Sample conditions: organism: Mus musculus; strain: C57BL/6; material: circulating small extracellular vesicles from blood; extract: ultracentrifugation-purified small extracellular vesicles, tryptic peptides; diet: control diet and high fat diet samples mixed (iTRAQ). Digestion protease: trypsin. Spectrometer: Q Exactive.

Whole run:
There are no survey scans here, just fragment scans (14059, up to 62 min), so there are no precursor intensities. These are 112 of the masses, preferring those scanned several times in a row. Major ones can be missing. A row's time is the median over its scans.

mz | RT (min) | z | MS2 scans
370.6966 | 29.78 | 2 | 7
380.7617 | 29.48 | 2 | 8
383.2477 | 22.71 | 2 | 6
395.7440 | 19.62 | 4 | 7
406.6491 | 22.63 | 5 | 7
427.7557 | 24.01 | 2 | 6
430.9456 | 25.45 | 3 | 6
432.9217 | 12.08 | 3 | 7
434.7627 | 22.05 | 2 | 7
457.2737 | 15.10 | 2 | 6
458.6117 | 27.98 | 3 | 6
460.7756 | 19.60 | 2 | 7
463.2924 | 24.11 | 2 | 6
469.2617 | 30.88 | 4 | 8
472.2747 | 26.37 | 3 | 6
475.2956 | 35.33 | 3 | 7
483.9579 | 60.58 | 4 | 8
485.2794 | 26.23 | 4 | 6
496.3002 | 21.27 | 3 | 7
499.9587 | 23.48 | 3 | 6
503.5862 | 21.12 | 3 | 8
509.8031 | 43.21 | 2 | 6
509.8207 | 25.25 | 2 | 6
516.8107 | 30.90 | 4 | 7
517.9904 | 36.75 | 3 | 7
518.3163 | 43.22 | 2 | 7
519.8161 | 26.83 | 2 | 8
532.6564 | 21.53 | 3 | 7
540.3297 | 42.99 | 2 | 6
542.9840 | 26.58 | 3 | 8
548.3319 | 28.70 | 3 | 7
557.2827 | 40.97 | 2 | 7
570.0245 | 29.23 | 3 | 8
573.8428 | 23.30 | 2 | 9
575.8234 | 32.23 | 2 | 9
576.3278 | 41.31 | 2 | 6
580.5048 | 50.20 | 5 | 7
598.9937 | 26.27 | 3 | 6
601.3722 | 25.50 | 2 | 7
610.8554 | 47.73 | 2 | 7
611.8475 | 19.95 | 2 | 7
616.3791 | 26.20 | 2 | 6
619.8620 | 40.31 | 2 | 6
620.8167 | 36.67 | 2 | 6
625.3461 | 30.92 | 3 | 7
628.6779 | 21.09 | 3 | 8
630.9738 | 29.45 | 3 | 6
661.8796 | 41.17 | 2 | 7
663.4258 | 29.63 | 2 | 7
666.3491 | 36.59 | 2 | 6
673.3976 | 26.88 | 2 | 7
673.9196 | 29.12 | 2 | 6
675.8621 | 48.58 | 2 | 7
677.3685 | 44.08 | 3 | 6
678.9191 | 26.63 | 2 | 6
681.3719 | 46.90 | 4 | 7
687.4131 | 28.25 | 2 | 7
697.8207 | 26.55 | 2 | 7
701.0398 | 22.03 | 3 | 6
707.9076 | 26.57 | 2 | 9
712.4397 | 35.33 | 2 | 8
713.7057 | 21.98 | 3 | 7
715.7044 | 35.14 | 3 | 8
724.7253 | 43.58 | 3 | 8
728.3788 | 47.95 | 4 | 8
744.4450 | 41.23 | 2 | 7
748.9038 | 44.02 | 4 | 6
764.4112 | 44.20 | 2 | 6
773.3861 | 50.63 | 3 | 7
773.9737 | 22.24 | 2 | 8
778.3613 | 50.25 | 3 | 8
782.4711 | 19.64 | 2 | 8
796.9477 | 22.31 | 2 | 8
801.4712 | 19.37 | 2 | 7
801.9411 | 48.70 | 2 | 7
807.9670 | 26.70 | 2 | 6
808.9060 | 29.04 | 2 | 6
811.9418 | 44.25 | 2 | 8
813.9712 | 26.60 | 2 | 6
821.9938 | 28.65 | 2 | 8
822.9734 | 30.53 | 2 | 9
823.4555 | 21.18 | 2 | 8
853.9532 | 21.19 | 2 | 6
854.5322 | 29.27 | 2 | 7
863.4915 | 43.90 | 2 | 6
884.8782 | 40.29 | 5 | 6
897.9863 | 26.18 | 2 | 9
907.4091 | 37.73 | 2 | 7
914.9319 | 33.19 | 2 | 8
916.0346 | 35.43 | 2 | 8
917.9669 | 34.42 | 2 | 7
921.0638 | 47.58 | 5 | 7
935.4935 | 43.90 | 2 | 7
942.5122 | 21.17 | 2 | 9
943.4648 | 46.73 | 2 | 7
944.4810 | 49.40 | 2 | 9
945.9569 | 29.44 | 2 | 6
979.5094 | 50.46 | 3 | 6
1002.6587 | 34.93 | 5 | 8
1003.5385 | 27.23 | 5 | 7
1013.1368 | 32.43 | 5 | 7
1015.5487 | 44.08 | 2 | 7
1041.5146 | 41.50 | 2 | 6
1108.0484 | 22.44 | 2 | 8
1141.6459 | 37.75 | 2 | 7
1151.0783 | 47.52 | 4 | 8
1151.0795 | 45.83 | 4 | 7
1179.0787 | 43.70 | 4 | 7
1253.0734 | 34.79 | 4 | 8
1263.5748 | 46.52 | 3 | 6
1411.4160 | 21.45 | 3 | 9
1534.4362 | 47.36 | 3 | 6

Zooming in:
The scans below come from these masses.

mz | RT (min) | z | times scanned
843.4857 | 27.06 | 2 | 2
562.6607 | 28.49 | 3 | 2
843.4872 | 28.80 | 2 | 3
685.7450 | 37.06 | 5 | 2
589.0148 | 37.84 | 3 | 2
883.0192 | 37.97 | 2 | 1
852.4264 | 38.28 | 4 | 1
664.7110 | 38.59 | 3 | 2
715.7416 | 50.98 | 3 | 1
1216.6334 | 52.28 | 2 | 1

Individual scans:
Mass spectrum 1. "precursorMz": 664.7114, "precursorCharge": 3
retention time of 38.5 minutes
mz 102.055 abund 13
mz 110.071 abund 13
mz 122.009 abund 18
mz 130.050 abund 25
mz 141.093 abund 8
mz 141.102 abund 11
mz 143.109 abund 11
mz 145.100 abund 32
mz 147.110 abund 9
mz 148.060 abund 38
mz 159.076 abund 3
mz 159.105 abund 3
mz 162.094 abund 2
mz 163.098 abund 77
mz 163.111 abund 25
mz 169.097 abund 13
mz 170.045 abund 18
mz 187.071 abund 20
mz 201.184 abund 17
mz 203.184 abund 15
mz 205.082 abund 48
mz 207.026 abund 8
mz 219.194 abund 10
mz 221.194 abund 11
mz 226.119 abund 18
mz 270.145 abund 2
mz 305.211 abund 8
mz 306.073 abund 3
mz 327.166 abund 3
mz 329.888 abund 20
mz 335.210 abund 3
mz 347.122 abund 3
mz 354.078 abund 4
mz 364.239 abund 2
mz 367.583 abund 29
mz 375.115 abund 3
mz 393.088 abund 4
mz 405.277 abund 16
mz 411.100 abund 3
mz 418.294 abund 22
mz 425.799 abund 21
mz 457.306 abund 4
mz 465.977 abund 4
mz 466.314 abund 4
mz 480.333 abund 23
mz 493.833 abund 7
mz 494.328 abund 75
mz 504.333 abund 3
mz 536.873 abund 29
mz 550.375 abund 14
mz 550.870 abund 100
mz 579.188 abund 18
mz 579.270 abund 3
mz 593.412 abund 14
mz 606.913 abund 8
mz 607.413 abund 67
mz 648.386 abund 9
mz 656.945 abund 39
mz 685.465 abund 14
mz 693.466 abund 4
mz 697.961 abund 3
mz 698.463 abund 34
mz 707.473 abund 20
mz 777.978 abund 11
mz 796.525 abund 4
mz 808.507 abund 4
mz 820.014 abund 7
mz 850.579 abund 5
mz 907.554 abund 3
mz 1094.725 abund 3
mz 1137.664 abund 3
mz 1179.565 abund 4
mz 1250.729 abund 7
Assigned peaks: imm E = 102.06; imm H = 110.07; y1-H2O = 130.05; internal PA-CO = 141.10; y1 = 148.06; internal PA = 169.10; y2-H2O = 187.07; y2 = 205.08; internal GC[+45.9877] = 207.03; internal PAG = 226.12; internal TPA = 270.15; whole tag = 305.21; internal TPAG = 327.17; y3 = 354.08; internal PAGC[+45.9877] = 375.12; y4-H2O = 393.09; y4 = 411.10; b1 = 418.29; b2^2 = 425.80; b3^2 = 494.33; b4^2 = 550.87; y6 = 579.19; b5^2 = 607.41; b6^2 = 656.95; b7-H2O^2 = 698.46; b7^2 = 707.47; internal K[+304.2054]HLI = 796.53; b10^2 = 820.01
Possible sequences:
1) [+304.2054]-LK[+304.2054]HLIVTPAGC[+45.9877]GE | 90%

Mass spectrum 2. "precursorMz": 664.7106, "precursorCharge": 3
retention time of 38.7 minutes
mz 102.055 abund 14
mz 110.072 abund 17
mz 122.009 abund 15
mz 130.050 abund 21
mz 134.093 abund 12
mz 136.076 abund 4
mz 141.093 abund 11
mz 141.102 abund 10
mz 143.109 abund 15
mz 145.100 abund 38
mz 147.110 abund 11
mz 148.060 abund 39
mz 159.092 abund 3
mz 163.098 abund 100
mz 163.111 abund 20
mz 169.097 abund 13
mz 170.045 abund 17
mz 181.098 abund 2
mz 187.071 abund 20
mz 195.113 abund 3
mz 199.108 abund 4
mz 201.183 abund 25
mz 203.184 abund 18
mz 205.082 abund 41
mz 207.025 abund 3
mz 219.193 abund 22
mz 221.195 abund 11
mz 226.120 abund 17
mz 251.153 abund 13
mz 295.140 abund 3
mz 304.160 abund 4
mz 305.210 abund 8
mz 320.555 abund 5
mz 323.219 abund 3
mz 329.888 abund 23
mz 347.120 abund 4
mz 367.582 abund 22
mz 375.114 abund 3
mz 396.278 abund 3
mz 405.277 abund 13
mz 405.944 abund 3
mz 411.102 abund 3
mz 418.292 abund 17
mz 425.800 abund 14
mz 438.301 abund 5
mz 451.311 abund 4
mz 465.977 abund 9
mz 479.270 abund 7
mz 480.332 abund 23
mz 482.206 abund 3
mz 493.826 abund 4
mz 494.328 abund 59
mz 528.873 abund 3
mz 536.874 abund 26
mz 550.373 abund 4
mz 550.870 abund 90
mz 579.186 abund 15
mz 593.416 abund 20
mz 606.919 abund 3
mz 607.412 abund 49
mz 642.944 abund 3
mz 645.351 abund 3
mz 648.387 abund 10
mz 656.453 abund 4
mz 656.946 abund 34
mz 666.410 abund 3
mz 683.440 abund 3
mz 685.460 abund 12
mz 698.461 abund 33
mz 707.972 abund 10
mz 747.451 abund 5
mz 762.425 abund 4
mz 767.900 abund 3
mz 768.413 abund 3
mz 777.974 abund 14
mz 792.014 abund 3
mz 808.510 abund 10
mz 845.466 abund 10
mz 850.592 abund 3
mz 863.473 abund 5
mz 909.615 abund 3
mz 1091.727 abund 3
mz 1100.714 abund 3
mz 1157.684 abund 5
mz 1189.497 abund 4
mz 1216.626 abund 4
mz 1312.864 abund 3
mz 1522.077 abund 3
Same precursor as scan 1 and at about the same time. Shared peaks include scan 1's b3^2, b4^2, b5^2, b6^2, y1, y2, y4 and y6.
Assigned peaks: imm E = 102.06; imm H = 110.07; y1-H2O = 130.05; y1 = 148.06; y2-H2O = 187.07; y2 = 205.08; internal PAG = 226.12; whole tag = 305.21; internal PAGC[+45.9877] = 375.11; y4 = 411.10; b1 = 418.29; b2^2 = 425.80; b3^2 = 494.33; b4^2 = 550.87; y6 = 579.19; b5^2 = 607.41; b6^2 = 656.95; b7-H2O^2 = 698.46; b2 = 850.59
Possible sequences:
1) [+304.2054]-LK[+304.2054]HLIVTPAGC[+45.9877]GE | 90%

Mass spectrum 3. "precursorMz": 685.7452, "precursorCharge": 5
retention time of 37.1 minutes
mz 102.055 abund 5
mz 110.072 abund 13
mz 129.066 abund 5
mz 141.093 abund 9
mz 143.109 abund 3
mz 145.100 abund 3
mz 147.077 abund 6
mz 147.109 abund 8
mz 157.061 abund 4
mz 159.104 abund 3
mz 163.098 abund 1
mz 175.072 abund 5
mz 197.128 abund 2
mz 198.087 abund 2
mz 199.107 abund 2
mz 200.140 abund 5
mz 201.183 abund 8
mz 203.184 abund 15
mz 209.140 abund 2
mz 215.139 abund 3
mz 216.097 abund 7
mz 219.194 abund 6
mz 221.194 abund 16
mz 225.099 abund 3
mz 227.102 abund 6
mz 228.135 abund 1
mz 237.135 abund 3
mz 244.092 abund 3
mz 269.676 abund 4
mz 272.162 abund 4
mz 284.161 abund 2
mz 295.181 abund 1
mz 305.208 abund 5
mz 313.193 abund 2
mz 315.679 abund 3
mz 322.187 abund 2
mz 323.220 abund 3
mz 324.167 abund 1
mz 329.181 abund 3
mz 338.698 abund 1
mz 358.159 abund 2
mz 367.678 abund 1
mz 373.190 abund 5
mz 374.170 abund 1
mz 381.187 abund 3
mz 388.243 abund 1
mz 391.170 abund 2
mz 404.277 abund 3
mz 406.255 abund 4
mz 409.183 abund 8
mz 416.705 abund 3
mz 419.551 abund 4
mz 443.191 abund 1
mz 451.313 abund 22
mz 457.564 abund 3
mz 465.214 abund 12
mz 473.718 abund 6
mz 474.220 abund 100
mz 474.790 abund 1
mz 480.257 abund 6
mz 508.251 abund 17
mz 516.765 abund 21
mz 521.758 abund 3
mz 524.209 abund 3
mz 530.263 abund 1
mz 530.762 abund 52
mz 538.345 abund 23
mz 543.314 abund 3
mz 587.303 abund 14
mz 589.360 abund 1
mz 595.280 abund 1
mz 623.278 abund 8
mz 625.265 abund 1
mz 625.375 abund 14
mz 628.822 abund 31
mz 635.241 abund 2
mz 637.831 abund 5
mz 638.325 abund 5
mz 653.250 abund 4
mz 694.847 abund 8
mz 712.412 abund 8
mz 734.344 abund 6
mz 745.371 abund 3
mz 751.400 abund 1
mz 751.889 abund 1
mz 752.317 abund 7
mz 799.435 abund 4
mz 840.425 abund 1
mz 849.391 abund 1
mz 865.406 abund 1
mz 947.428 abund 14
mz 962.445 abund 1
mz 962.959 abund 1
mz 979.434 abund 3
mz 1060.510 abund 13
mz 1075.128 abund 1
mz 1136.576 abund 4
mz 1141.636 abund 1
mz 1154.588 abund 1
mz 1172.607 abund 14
Assigned peaks: imm E = 102.06; imm H = 110.07; internal SS-CO = 147.08; internal SS-H2O = 157.06; internal SS = 175.07; internal VP = 197.13; internal TN-H2O = 198.09; internal PE-CO = 199.11; internal NI-CO = 200.14; internal HV-CO = 209.14; internal LT = 215.14; internal TN = 216.10; internal HS = 225.10; internal PE = 227.10; internal NI = 228.14; internal HV = 237.14; y2^2 = 269.68; b2^2 = 272.16; whole tag = 305.21; y3^2 = 313.19; b3^2 = 315.68; internal SHV = 324.17; internal LTN = 329.18; internal IED = 358.16; b4^2 = 373.19; internal PEF = 374.17; b1 = 406.26; internal PSSH = 409.18; b5^2 = 416.71; y1 = 451.31; b6-H2O^2 = 465.21; b6^2 = 474.22; internal PSSHV = 508.25; b7-H2O^2 = 521.76; b7^2 = 530.76; y2 = 538.35; b2 = 543.31; b8^2 = 587.30; y3 = 625.38; b9-H2O^2 = 628.82; b9^2 = 637.83; b10^2 = 694.85; y4 = 712.41; b4 = 745.37; b11^2 = 751.40; y5 = 799.44; y13^2 = 840.43; b6 = 947.43; y15^2 = 962.45; b7 = 1060.51; y8-H2O = 1154.59; y8 = 1172.61
Possible sequences:
1) (itraq8)-THSDSDILTNIEDPSSHVPEFSSSSK(itraq8) | 99%

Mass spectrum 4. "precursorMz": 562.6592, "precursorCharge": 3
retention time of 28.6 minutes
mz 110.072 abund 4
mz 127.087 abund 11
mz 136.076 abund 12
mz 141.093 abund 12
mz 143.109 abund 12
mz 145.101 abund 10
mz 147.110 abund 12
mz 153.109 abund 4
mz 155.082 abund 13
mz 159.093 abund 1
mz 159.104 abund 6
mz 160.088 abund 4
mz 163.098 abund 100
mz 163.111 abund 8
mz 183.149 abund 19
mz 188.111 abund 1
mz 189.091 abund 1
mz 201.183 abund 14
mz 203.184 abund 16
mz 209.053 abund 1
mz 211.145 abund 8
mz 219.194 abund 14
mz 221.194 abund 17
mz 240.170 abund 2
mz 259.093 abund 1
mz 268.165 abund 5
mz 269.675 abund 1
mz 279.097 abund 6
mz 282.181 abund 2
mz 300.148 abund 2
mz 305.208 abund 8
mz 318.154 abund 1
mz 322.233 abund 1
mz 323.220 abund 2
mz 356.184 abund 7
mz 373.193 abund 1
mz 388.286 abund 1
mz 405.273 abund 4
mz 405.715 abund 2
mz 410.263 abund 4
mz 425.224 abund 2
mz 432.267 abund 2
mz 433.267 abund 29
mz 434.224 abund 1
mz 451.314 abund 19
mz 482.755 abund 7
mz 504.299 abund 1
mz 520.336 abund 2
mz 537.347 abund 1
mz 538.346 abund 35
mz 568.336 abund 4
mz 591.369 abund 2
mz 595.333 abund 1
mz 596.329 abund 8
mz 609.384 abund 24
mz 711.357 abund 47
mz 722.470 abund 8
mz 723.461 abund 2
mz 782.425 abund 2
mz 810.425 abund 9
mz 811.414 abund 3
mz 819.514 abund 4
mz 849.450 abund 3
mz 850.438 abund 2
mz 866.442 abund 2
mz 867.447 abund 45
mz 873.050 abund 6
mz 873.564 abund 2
Assigned peaks: internal GP-CO = 127.09; imm Y = 136.08; internal GP = 155.08; internal PL-CO = 183.15; internal PL = 211.15; internal GPL = 268.17; y2^2 = 269.68; internal YN(deam) = 279.10; internal PLA = 282.18; whole tag = 305.21; a1 = 405.27; y5^2 = 410.26; b1 = 433.27; y1 = 451.31; y2-H2O = 520.34; y2 = 538.35; a2 = 568.34; y3-H2O = 591.37; b2 = 596.33; y3 = 609.38; b3 = 711.36; y4 = 722.47; a4 = 782.43; b4 = 810.43; y5 = 819.51; b5 = 867.45
Possible sequences:
1) (itraq8)-QYN(deam)VGPLASK(itraq8) | 99%

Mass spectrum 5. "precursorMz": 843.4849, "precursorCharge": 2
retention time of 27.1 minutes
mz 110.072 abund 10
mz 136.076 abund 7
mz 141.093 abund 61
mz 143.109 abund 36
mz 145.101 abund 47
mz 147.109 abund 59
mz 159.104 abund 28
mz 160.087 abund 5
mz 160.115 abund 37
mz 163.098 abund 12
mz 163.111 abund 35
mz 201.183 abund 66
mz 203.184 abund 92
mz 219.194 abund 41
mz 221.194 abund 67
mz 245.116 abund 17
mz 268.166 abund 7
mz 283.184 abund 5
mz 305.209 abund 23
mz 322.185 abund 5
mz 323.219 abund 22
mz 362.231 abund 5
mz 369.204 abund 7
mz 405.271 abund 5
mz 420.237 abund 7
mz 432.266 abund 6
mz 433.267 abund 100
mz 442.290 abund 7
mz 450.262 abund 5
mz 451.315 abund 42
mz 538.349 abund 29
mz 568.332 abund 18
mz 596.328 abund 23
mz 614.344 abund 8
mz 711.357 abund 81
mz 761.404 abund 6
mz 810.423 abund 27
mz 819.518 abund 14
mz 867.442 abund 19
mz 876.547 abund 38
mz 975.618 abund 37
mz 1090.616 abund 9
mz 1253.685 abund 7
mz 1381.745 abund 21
The same neutral mass as scan 4, in a different charge state. Shared peaks include scan 4's b1, b2, b3, b4, b5, y1, y2 and y5.
Assigned peaks: imm Y = 136.08; internal GPL = 268.17; whole tag = 305.21; a1 = 405.27; b1 = 433.27; y1 = 451.32; y2 = 538.35; a2 = 568.33; b2 = 596.33; b3 = 711.36; b4 = 810.42; y5 = 819.52; b5 = 867.44; y6 = 876.55; y7 = 975.62; y8 = 1090.62; y9 = 1253.69
Possible sequences:
1) (itraq8)-QYN(deam)VGPLASK(itraq8) | 99%

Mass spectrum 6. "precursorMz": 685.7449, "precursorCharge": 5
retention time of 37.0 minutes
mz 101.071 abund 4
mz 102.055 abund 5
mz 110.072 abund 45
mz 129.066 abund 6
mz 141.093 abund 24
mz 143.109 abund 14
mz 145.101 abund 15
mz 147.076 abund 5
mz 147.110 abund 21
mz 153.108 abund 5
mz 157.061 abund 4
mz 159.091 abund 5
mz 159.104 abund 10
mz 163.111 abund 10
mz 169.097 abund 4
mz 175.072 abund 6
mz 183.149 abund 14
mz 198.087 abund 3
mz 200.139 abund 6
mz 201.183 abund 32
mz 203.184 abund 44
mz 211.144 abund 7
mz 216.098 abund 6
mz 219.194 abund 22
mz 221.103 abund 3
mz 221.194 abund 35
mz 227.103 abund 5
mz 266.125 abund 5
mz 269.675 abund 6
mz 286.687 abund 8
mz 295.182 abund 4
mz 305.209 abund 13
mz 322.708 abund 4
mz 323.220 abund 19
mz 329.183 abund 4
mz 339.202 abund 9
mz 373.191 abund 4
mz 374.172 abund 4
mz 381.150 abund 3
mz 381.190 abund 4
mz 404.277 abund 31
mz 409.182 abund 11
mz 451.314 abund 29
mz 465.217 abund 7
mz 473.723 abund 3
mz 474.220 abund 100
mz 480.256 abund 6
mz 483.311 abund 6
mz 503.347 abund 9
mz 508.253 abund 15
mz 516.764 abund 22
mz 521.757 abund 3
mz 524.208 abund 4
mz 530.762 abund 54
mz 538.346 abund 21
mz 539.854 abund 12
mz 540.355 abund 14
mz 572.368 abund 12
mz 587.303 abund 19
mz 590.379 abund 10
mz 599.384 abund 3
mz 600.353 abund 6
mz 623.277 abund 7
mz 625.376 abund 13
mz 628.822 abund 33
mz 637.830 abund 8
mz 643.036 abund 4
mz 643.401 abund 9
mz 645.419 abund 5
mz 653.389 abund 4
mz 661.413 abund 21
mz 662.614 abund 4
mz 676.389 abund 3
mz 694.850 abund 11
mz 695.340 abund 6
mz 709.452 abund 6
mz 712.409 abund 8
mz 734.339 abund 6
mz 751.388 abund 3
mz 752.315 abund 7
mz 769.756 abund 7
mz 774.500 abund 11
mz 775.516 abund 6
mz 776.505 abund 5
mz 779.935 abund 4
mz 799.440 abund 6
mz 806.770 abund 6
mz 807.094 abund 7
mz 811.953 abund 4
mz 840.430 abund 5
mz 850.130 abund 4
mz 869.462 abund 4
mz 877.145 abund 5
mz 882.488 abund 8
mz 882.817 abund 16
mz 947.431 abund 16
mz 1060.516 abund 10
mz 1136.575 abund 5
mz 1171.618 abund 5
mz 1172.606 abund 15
The same precursor as scan 3 and at about the same time. The peaks in common include scan 3's y1, y2, y2^2, y3, y4, y5, y8 and y13^2.
Assigned peaks: imm E = 102.06; imm H = 110.07; y2^2 = 269.68; whole tag = 305.21; b4^2 = 373.19; internal PSSH = 409.18; y1 = 451.31; b6-H2O^2 = 465.22; b6^2 = 474.22; b7-H2O^2 = 521.76; b7^2 = 530.76; y2 = 538.35; b8^2 = 587.30; y3 = 625.38; b9-H2O^2 = 628.82; b9^2 = 637.83; b10^2 = 694.85; y4 = 712.41; b11^2 = 751.39; y5 = 799.44; y13^2 = 840.43; b6 = 947.43; b7 = 1060.52; y8 = 1172.61
Possible sequences:
1) (itraq8)-THSDSDILTNIEDPSSHVPEFSSSSK(itraq8) | 99%

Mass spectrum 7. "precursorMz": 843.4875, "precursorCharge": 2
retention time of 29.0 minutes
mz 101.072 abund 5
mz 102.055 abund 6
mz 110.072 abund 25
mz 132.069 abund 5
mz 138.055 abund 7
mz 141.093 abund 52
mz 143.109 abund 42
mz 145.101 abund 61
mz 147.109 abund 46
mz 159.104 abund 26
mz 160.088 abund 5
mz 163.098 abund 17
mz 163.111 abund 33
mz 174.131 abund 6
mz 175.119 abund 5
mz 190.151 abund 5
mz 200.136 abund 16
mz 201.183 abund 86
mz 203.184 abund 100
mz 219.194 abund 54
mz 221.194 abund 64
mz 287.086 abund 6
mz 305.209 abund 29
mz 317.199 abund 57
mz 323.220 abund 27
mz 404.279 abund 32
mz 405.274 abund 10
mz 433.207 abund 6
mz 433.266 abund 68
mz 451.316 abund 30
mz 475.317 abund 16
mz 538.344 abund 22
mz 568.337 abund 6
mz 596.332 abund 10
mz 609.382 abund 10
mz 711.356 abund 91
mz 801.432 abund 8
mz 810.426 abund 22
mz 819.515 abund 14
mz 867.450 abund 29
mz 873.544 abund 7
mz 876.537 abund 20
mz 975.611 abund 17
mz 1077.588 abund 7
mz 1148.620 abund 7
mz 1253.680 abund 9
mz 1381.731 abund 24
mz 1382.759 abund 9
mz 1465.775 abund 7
The same neutral mass as scan 4, at another charge and at about the same time. Recurring here: scan 4's b2, b3, b4, b5, y1, y2, y3 and y5.
Assigned peaks: imm Q = 101.07; whole tag = 305.21; a1 = 405.27; b1 = 433.27; y1 = 451.32; y2 = 538.34; a2 = 568.34; b2 = 596.33; y3 = 609.38; b3 = 711.36; b4 = 810.43; y5 = 819.52; b5 = 867.45; y6 = 876.54; y7 = 975.61; b7 = 1077.59; b8 = 1148.62; y9 = 1253.68
Possible sequences:
1) (itraq8)-QYN(deam)VGPLASK(itraq8) | 99%

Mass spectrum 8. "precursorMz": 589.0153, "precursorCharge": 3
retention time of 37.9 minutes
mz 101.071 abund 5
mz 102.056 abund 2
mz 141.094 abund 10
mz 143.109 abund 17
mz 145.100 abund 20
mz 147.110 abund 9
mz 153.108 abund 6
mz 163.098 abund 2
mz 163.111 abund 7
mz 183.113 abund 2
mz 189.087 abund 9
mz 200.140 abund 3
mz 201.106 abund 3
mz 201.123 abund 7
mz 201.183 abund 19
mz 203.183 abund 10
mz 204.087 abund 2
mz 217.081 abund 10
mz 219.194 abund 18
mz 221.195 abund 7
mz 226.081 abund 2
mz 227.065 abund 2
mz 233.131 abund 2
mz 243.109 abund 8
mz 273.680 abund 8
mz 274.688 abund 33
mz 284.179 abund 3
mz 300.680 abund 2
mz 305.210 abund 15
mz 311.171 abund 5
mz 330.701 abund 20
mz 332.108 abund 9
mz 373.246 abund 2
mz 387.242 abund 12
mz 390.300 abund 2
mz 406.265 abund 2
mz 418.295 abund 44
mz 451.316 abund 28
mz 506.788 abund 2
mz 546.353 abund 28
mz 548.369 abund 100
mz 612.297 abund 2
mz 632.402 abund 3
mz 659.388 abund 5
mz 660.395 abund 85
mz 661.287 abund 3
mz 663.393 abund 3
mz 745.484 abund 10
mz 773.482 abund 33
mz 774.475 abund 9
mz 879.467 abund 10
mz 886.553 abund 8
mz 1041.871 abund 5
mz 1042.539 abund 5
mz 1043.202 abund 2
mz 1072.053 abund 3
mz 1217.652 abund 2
Assigned peaks: imm Q = 101.07; imm E = 102.06; internal LS-H2O = 183.11; internal SE-CO = 189.09; internal LS = 201.12; internal SE = 217.08; internal QN = 243.11; y2^2 = 274.69; whole tag = 305.21; internal SED = 332.11; a1 = 390.30; b1 = 418.30; y1 = 451.32; b2 = 546.35; y2 = 548.37; a3 = 632.40; b3 = 660.40; y3 = 663.39; a4 = 745.48; b4 = 773.48; y5 = 879.47; b8 = 1217.65
Possible sequences:
1) (itraq8)-IQNILSEDPK(itraq8) | 99%

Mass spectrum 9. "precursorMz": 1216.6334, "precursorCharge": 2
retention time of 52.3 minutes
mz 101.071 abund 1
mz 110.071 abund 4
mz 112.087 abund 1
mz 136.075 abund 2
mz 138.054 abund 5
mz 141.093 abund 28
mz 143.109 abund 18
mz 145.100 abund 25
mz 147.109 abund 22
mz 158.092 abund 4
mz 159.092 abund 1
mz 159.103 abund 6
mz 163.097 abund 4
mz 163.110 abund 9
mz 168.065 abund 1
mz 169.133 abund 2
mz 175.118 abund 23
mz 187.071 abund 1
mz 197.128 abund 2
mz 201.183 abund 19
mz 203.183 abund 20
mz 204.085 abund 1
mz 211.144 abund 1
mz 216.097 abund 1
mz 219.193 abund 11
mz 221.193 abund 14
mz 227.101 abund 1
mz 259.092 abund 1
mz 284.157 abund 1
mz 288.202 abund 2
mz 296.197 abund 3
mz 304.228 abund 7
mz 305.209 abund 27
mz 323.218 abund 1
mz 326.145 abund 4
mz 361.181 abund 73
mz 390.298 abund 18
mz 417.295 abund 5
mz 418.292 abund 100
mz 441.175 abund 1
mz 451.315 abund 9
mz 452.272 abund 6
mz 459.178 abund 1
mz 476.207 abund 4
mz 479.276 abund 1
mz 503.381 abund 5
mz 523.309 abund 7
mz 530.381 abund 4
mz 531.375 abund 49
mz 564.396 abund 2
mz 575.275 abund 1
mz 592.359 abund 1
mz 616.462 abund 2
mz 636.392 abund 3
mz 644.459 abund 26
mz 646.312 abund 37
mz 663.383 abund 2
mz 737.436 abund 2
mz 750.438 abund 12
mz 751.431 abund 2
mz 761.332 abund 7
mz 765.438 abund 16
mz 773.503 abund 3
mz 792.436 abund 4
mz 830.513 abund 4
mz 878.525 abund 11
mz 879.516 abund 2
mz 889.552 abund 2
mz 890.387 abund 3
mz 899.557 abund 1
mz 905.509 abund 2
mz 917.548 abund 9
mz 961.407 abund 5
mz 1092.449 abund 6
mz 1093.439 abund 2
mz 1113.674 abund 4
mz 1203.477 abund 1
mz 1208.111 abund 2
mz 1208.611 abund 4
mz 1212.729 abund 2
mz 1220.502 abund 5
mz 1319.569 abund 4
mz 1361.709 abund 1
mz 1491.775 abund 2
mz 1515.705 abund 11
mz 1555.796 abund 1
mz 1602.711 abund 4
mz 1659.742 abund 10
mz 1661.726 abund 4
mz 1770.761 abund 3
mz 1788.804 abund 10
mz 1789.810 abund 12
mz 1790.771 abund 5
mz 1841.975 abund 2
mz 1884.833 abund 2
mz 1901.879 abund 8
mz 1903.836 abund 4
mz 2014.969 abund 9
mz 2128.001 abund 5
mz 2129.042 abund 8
Assigned peaks: imm Q = 101.07; imm R-NH3 = 112.09; y1-NH3 = 158.09; internal PV-CO = 169.13; y1 = 175.12; internal Q(deam)G = 187.07; internal PV = 197.13; internal SPV = 284.16; internal PVV = 296.20; whole tag = 305.21; y3 = 361.18; a1 = 390.30; b1 = 418.29; y4-NH3 = 459.18; y4 = 476.21; a2 = 503.38; b2 = 531.38; y5 = 575.28; a3 = 616.46; b3 = 644.46; y6 = 646.31; y7 = 761.33; b4 = 773.50; b5 = 830.51; a6 = 889.55; y8 = 890.39; b6-H2O = 899.56; b6 = 917.55; y9 = 961.41; y10 = 1092.45; b8 = 1113.67; y11-NH3 = 1203.48; prec-NH3^2 = 1208.11; prec-NH3^2 isotope = 1208.61; b9 = 1212.73; y11 = 1220.50; y12 = 1319.57; y14 = 1515.71; y15 = 1602.71; y16 = 1659.74; y17-H2O = 1770.76; y17 = 1788.80; y17 isotope = 1789.81; y18-NH3 = 1884.83; y18 = 1901.88; y19 = 2014.97
Possible sequences:
1) (itraq8)-IILQ(deam)GSPVVQMAEDAVDGER | 99%

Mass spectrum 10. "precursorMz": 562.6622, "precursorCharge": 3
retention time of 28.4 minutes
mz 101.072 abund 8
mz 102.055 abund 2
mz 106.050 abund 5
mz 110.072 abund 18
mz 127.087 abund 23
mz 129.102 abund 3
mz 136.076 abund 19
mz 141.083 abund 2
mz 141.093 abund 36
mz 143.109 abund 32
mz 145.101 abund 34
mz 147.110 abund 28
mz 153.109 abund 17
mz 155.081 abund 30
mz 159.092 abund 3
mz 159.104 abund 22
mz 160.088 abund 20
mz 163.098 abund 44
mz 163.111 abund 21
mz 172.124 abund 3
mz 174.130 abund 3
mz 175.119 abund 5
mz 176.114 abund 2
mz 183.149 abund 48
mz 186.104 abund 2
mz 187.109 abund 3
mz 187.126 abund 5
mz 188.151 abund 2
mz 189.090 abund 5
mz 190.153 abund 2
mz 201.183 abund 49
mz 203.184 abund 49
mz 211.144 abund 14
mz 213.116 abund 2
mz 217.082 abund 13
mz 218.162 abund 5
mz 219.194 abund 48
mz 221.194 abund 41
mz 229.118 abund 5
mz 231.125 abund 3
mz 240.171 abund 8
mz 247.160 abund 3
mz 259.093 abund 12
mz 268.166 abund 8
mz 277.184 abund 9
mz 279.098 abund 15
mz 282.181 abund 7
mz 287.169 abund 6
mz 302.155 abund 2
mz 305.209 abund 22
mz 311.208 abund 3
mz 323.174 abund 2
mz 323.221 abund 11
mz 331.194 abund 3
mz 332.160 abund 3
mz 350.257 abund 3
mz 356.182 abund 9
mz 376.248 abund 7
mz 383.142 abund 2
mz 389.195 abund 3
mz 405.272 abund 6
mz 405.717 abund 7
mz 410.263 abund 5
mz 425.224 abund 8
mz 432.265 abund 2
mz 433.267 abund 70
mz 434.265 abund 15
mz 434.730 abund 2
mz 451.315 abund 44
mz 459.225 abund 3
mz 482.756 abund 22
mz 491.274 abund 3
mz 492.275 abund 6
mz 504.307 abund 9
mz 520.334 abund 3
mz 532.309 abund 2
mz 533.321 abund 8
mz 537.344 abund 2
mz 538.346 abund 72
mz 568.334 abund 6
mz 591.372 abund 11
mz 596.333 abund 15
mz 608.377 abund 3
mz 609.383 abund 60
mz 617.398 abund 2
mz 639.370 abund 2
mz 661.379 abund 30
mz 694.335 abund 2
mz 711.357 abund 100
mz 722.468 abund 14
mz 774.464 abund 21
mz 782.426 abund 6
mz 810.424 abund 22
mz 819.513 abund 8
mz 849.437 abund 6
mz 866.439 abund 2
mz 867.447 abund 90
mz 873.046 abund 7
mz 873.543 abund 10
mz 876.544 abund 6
The same neutral mass as scan 7, at another charge. Recurring here: scan 7's b3, b4, b5, y1, y2, y3, y5 and y6.
Assigned peaks: imm Q = 101.07; imm Y = 136.08; internal GPL = 268.17; internal PLA = 282.18; whole tag = 305.21; a1 = 405.27; y5^2 = 410.26; b1 = 433.27; y1 = 451.32; y2-H2O = 520.33; y2 = 538.35; a2 = 568.33; y3-H2O = 591.37; b2 = 596.33; y3 = 609.38; b3-NH3 = 694.34; b3 = 711.36; y4 = 722.47; a4 = 782.43; b4 = 810.42; y5 = 819.51; b5-H2O = 849.44; b5 = 867.45; y6 = 876.54
Possible sequences:
1) (itraq8)-QYN(deam)VGPLASK(itraq8) | 99%

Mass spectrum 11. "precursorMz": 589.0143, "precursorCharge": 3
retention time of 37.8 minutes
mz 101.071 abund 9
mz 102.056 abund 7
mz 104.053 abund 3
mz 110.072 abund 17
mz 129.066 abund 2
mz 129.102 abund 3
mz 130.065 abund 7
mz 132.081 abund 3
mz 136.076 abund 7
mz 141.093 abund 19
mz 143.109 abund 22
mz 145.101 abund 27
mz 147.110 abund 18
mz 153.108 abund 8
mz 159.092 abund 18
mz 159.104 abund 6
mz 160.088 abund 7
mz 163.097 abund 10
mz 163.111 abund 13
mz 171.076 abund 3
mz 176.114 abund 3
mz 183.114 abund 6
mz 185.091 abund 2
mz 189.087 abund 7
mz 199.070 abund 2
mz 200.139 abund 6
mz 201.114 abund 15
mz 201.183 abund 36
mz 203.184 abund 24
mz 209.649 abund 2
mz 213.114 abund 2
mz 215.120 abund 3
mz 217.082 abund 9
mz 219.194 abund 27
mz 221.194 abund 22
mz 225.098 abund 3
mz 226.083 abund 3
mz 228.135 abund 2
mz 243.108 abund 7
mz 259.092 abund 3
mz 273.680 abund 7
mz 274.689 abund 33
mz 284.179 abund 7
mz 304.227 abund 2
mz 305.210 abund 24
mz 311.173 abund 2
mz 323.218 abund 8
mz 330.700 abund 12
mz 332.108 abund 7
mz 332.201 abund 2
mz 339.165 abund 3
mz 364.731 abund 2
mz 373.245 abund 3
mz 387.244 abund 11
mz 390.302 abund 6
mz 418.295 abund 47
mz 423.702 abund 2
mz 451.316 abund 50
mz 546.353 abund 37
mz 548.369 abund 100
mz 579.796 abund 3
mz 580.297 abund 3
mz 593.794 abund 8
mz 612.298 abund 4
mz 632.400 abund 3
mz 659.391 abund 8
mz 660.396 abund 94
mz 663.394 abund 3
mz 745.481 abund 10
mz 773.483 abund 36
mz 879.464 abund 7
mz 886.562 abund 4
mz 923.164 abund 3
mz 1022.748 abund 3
Same precursor as scan 8 and at about the same time. Recurring here: scan 8's b2, b3, b4, y1, y2, y2^2, y3 and y5.
Assigned peaks: imm Q = 101.07; imm E = 102.06; internal SE-CO = 189.09; internal SE-H2O = 199.07; internal NI-CO = 200.14; internal SE = 217.08; internal NI = 228.14; internal QN = 243.11; y2^2 = 274.69; whole tag = 305.21; internal SED = 332.11; y3^2 = 332.20; a1 = 390.30; b1 = 418.30; y1 = 451.32; b2 = 546.35; y2 = 548.37; a3 = 632.40; b3 = 660.40; y3 = 663.39; a4 = 745.48; b4 = 773.48; y5 = 879.46; b5 = 886.56
Possible sequences:
1) (itraq8)-IQNILSEDPK(itraq8) | 99%

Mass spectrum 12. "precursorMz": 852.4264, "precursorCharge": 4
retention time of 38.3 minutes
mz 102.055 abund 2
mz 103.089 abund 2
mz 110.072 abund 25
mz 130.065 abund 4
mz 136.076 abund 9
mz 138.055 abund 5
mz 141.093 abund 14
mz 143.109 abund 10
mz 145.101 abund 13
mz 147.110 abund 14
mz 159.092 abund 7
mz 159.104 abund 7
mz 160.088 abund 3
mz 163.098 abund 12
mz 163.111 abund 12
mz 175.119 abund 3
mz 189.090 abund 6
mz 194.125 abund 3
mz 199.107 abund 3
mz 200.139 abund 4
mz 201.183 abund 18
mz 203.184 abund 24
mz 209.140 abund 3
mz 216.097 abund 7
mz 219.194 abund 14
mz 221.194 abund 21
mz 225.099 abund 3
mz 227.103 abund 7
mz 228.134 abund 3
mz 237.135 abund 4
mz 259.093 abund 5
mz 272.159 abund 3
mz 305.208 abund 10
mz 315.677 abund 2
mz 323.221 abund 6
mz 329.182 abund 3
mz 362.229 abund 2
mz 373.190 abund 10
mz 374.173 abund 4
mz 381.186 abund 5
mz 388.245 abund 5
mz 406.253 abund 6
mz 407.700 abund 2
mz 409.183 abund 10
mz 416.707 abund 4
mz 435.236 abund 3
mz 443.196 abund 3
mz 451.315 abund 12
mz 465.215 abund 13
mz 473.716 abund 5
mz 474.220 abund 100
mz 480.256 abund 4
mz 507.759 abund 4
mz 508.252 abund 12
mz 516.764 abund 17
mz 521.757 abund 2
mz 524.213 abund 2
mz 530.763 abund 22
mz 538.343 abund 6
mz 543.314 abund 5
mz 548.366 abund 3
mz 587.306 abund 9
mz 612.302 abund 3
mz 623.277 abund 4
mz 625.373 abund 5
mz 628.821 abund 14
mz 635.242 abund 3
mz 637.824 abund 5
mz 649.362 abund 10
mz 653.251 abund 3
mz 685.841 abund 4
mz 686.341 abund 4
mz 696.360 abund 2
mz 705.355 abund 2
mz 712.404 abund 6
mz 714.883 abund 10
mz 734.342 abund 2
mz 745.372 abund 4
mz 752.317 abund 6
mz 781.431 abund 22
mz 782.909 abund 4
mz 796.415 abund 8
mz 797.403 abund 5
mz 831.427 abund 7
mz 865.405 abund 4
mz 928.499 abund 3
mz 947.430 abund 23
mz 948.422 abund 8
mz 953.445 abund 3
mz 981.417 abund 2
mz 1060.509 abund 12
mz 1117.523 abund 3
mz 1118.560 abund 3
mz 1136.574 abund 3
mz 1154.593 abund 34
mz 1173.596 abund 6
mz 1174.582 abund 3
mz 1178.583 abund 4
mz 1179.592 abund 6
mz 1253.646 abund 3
Compared with scan 6, this peptide measures about 18.01 Da lighter. Shared peaks include scan 6's b7, b7^2, b8^2, b9^2, y1, y2, y3 and y4. Moved by the same mass, divided by the ion's charge: scan 6's y5 to 781.43, y8 to 1154.59, y13^2 to 831.43.
Assigned peaks: imm E = 102.06; imm H = 110.07; internal PE-CO = 199.11; internal NI-CO = 200.14; internal HV-CO = 209.14; internal TN = 216.10; internal HS = 225.10; internal PE = 227.10; internal NI = 228.13; internal HV = 237.14; b2^2 = 272.16; whole tag = 305.21; b3^2 = 315.68; internal LTN = 329.18; b4^2 = 373.19; b1 = 406.25; b5-H2O^2 = 407.70; internal PSSH = 409.18; b5^2 = 416.71; y1 = 451.32; b6-H2O^2 = 465.22; b6^2 = 474.22; b7-H2O^2 = 521.76; b7^2 = 530.76; y2 = 538.34; b2 = 543.31; b8^2 = 587.31; y3 = 625.37; b9-H2O^2 = 628.82; b9^2 = 637.82; b10-H2O^2 = 685.84; b10-NH3^2 = 686.34; y4 = 712.40; b4 = 745.37; y5 = 781.43; y12^2 = 782.91; y13^2 = 831.43; y6 = 928.50; b6 = 947.43; y15^2 = 953.45; b7 = 1060.51; y18^2 = 1117.52; y8-H2O = 1136.57; y8 = 1154.59; b8 = 1173.60; y9 = 1253.65
Possible sequences:
1) (itraq8)-THSDSDILTNIEDPSSHVPEFS(-h2o)SSSK(itraq8) | 80%
2) (itraq8)-THSDSDILTNIEDPSSHVPEFSS(-h2o)SSK(itraq8) | 5%

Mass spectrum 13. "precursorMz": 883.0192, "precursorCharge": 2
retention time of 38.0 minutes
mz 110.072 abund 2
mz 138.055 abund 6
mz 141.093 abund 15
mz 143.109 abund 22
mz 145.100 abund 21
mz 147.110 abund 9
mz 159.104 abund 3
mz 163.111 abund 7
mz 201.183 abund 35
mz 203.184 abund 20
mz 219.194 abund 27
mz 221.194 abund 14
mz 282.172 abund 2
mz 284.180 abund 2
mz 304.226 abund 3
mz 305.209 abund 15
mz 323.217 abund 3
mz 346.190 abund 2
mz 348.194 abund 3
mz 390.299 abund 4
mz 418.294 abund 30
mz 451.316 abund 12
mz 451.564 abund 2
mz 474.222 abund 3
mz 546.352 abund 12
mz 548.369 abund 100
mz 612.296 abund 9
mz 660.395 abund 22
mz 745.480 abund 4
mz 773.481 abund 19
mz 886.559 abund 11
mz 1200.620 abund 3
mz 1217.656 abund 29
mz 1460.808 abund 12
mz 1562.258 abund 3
The same neutral mass as scan 8, in a different charge state and at about the same time. The peaks in common include that scan's b1, b2, b3, b4, b8, y1 and y2.
Assigned peaks: whole tag = 305.21; a1 = 390.30; b1 = 418.29; y1 = 451.32; b2 = 546.35; y2 = 548.37; b3 = 660.40; a4 = 745.48; b4 = 773.48; b5 = 886.56; b8 = 1217.66
Possible sequences:
1) (itraq8)-IQNILSEDPK(itraq8) | 99%

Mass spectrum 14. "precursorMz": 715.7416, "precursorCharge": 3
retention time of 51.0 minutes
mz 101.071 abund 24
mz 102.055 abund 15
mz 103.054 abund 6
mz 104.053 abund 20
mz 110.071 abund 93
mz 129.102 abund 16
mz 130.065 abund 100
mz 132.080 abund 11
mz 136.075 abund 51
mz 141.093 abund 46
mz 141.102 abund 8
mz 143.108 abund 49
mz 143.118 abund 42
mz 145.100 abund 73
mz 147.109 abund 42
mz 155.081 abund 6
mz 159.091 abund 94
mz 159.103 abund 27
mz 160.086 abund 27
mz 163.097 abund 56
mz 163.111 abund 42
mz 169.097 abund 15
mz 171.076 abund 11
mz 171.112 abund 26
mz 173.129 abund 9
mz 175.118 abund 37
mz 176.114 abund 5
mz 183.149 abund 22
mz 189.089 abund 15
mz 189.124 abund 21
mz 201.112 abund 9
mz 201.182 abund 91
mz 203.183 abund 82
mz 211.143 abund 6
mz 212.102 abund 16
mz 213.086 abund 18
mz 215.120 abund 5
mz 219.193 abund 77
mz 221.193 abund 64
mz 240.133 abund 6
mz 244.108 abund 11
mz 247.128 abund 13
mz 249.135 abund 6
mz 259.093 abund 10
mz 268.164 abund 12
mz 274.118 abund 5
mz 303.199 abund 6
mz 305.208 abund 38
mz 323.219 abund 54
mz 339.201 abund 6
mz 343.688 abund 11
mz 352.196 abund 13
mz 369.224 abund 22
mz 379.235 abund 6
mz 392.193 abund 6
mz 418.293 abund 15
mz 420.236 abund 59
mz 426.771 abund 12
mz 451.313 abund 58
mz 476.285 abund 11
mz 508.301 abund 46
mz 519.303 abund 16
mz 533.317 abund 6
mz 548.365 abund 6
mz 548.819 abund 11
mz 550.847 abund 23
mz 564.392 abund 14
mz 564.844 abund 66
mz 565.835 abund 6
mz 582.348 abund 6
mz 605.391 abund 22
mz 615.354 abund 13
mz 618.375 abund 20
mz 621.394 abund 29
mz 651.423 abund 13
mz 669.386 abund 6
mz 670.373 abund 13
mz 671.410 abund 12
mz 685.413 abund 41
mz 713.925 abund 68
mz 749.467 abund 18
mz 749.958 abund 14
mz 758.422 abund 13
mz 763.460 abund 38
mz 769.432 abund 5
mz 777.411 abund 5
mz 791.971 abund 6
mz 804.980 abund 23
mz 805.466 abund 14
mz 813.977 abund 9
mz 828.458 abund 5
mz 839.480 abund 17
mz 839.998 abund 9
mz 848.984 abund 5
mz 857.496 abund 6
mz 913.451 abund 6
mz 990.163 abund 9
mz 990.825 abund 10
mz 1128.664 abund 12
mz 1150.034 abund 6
Assigned peaks: imm Q = 101.07; imm Y = 136.08; imm W = 159.09; y2-H2O = 171.11; y2 = 189.12; whole tag = 305.21; b1 = 420.24; b2^2 = 426.77; b3^2 = 508.30; b4^2 = 564.84; b5^2 = 621.39; b6^2 = 685.41; b7^2 = 713.93; b8^2 = 763.46; b9-H2O^2 = 804.98; b9-NH3^2 = 805.47; b9^2 = 813.98; b10-NH3^2 = 848.98; b10^2 = 857.50
Possible sequences:
1) (itraq8)-DK(itraq8)YILQGVTSWGLG | 99%

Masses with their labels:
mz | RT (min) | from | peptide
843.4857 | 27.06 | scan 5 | (itraq8)-QYN(deam)VGPLASK(itraq8)
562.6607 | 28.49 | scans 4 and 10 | (itraq8)-QYN(deam)VGPLASK(itraq8)
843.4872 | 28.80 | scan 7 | (itraq8)-QYN(deam)VGPLASK(itraq8)
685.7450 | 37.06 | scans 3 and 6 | (itraq8)-THSDSDILTNIEDPSSHVPEFSSSSK(itraq8)
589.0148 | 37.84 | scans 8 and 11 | (itraq8)-IQNILSEDPK(itraq8)
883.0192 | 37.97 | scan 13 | (itraq8)-IQNILSEDPK(itraq8)
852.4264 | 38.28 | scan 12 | (itraq8)-THSDSDILTNIEDPSSHVPEFS(-h2o)SSSK(itraq8) (site uncertain)
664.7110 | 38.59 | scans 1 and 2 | [+304.2054]-LK[+304.2054]HLIVTPAGC[+45.9877]GE
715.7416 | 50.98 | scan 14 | (itraq8)-DK(itraq8)YILQGVTSWGLG
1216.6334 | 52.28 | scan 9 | (itraq8)-IILQ(deam)GSPVVQMAEDAVDGER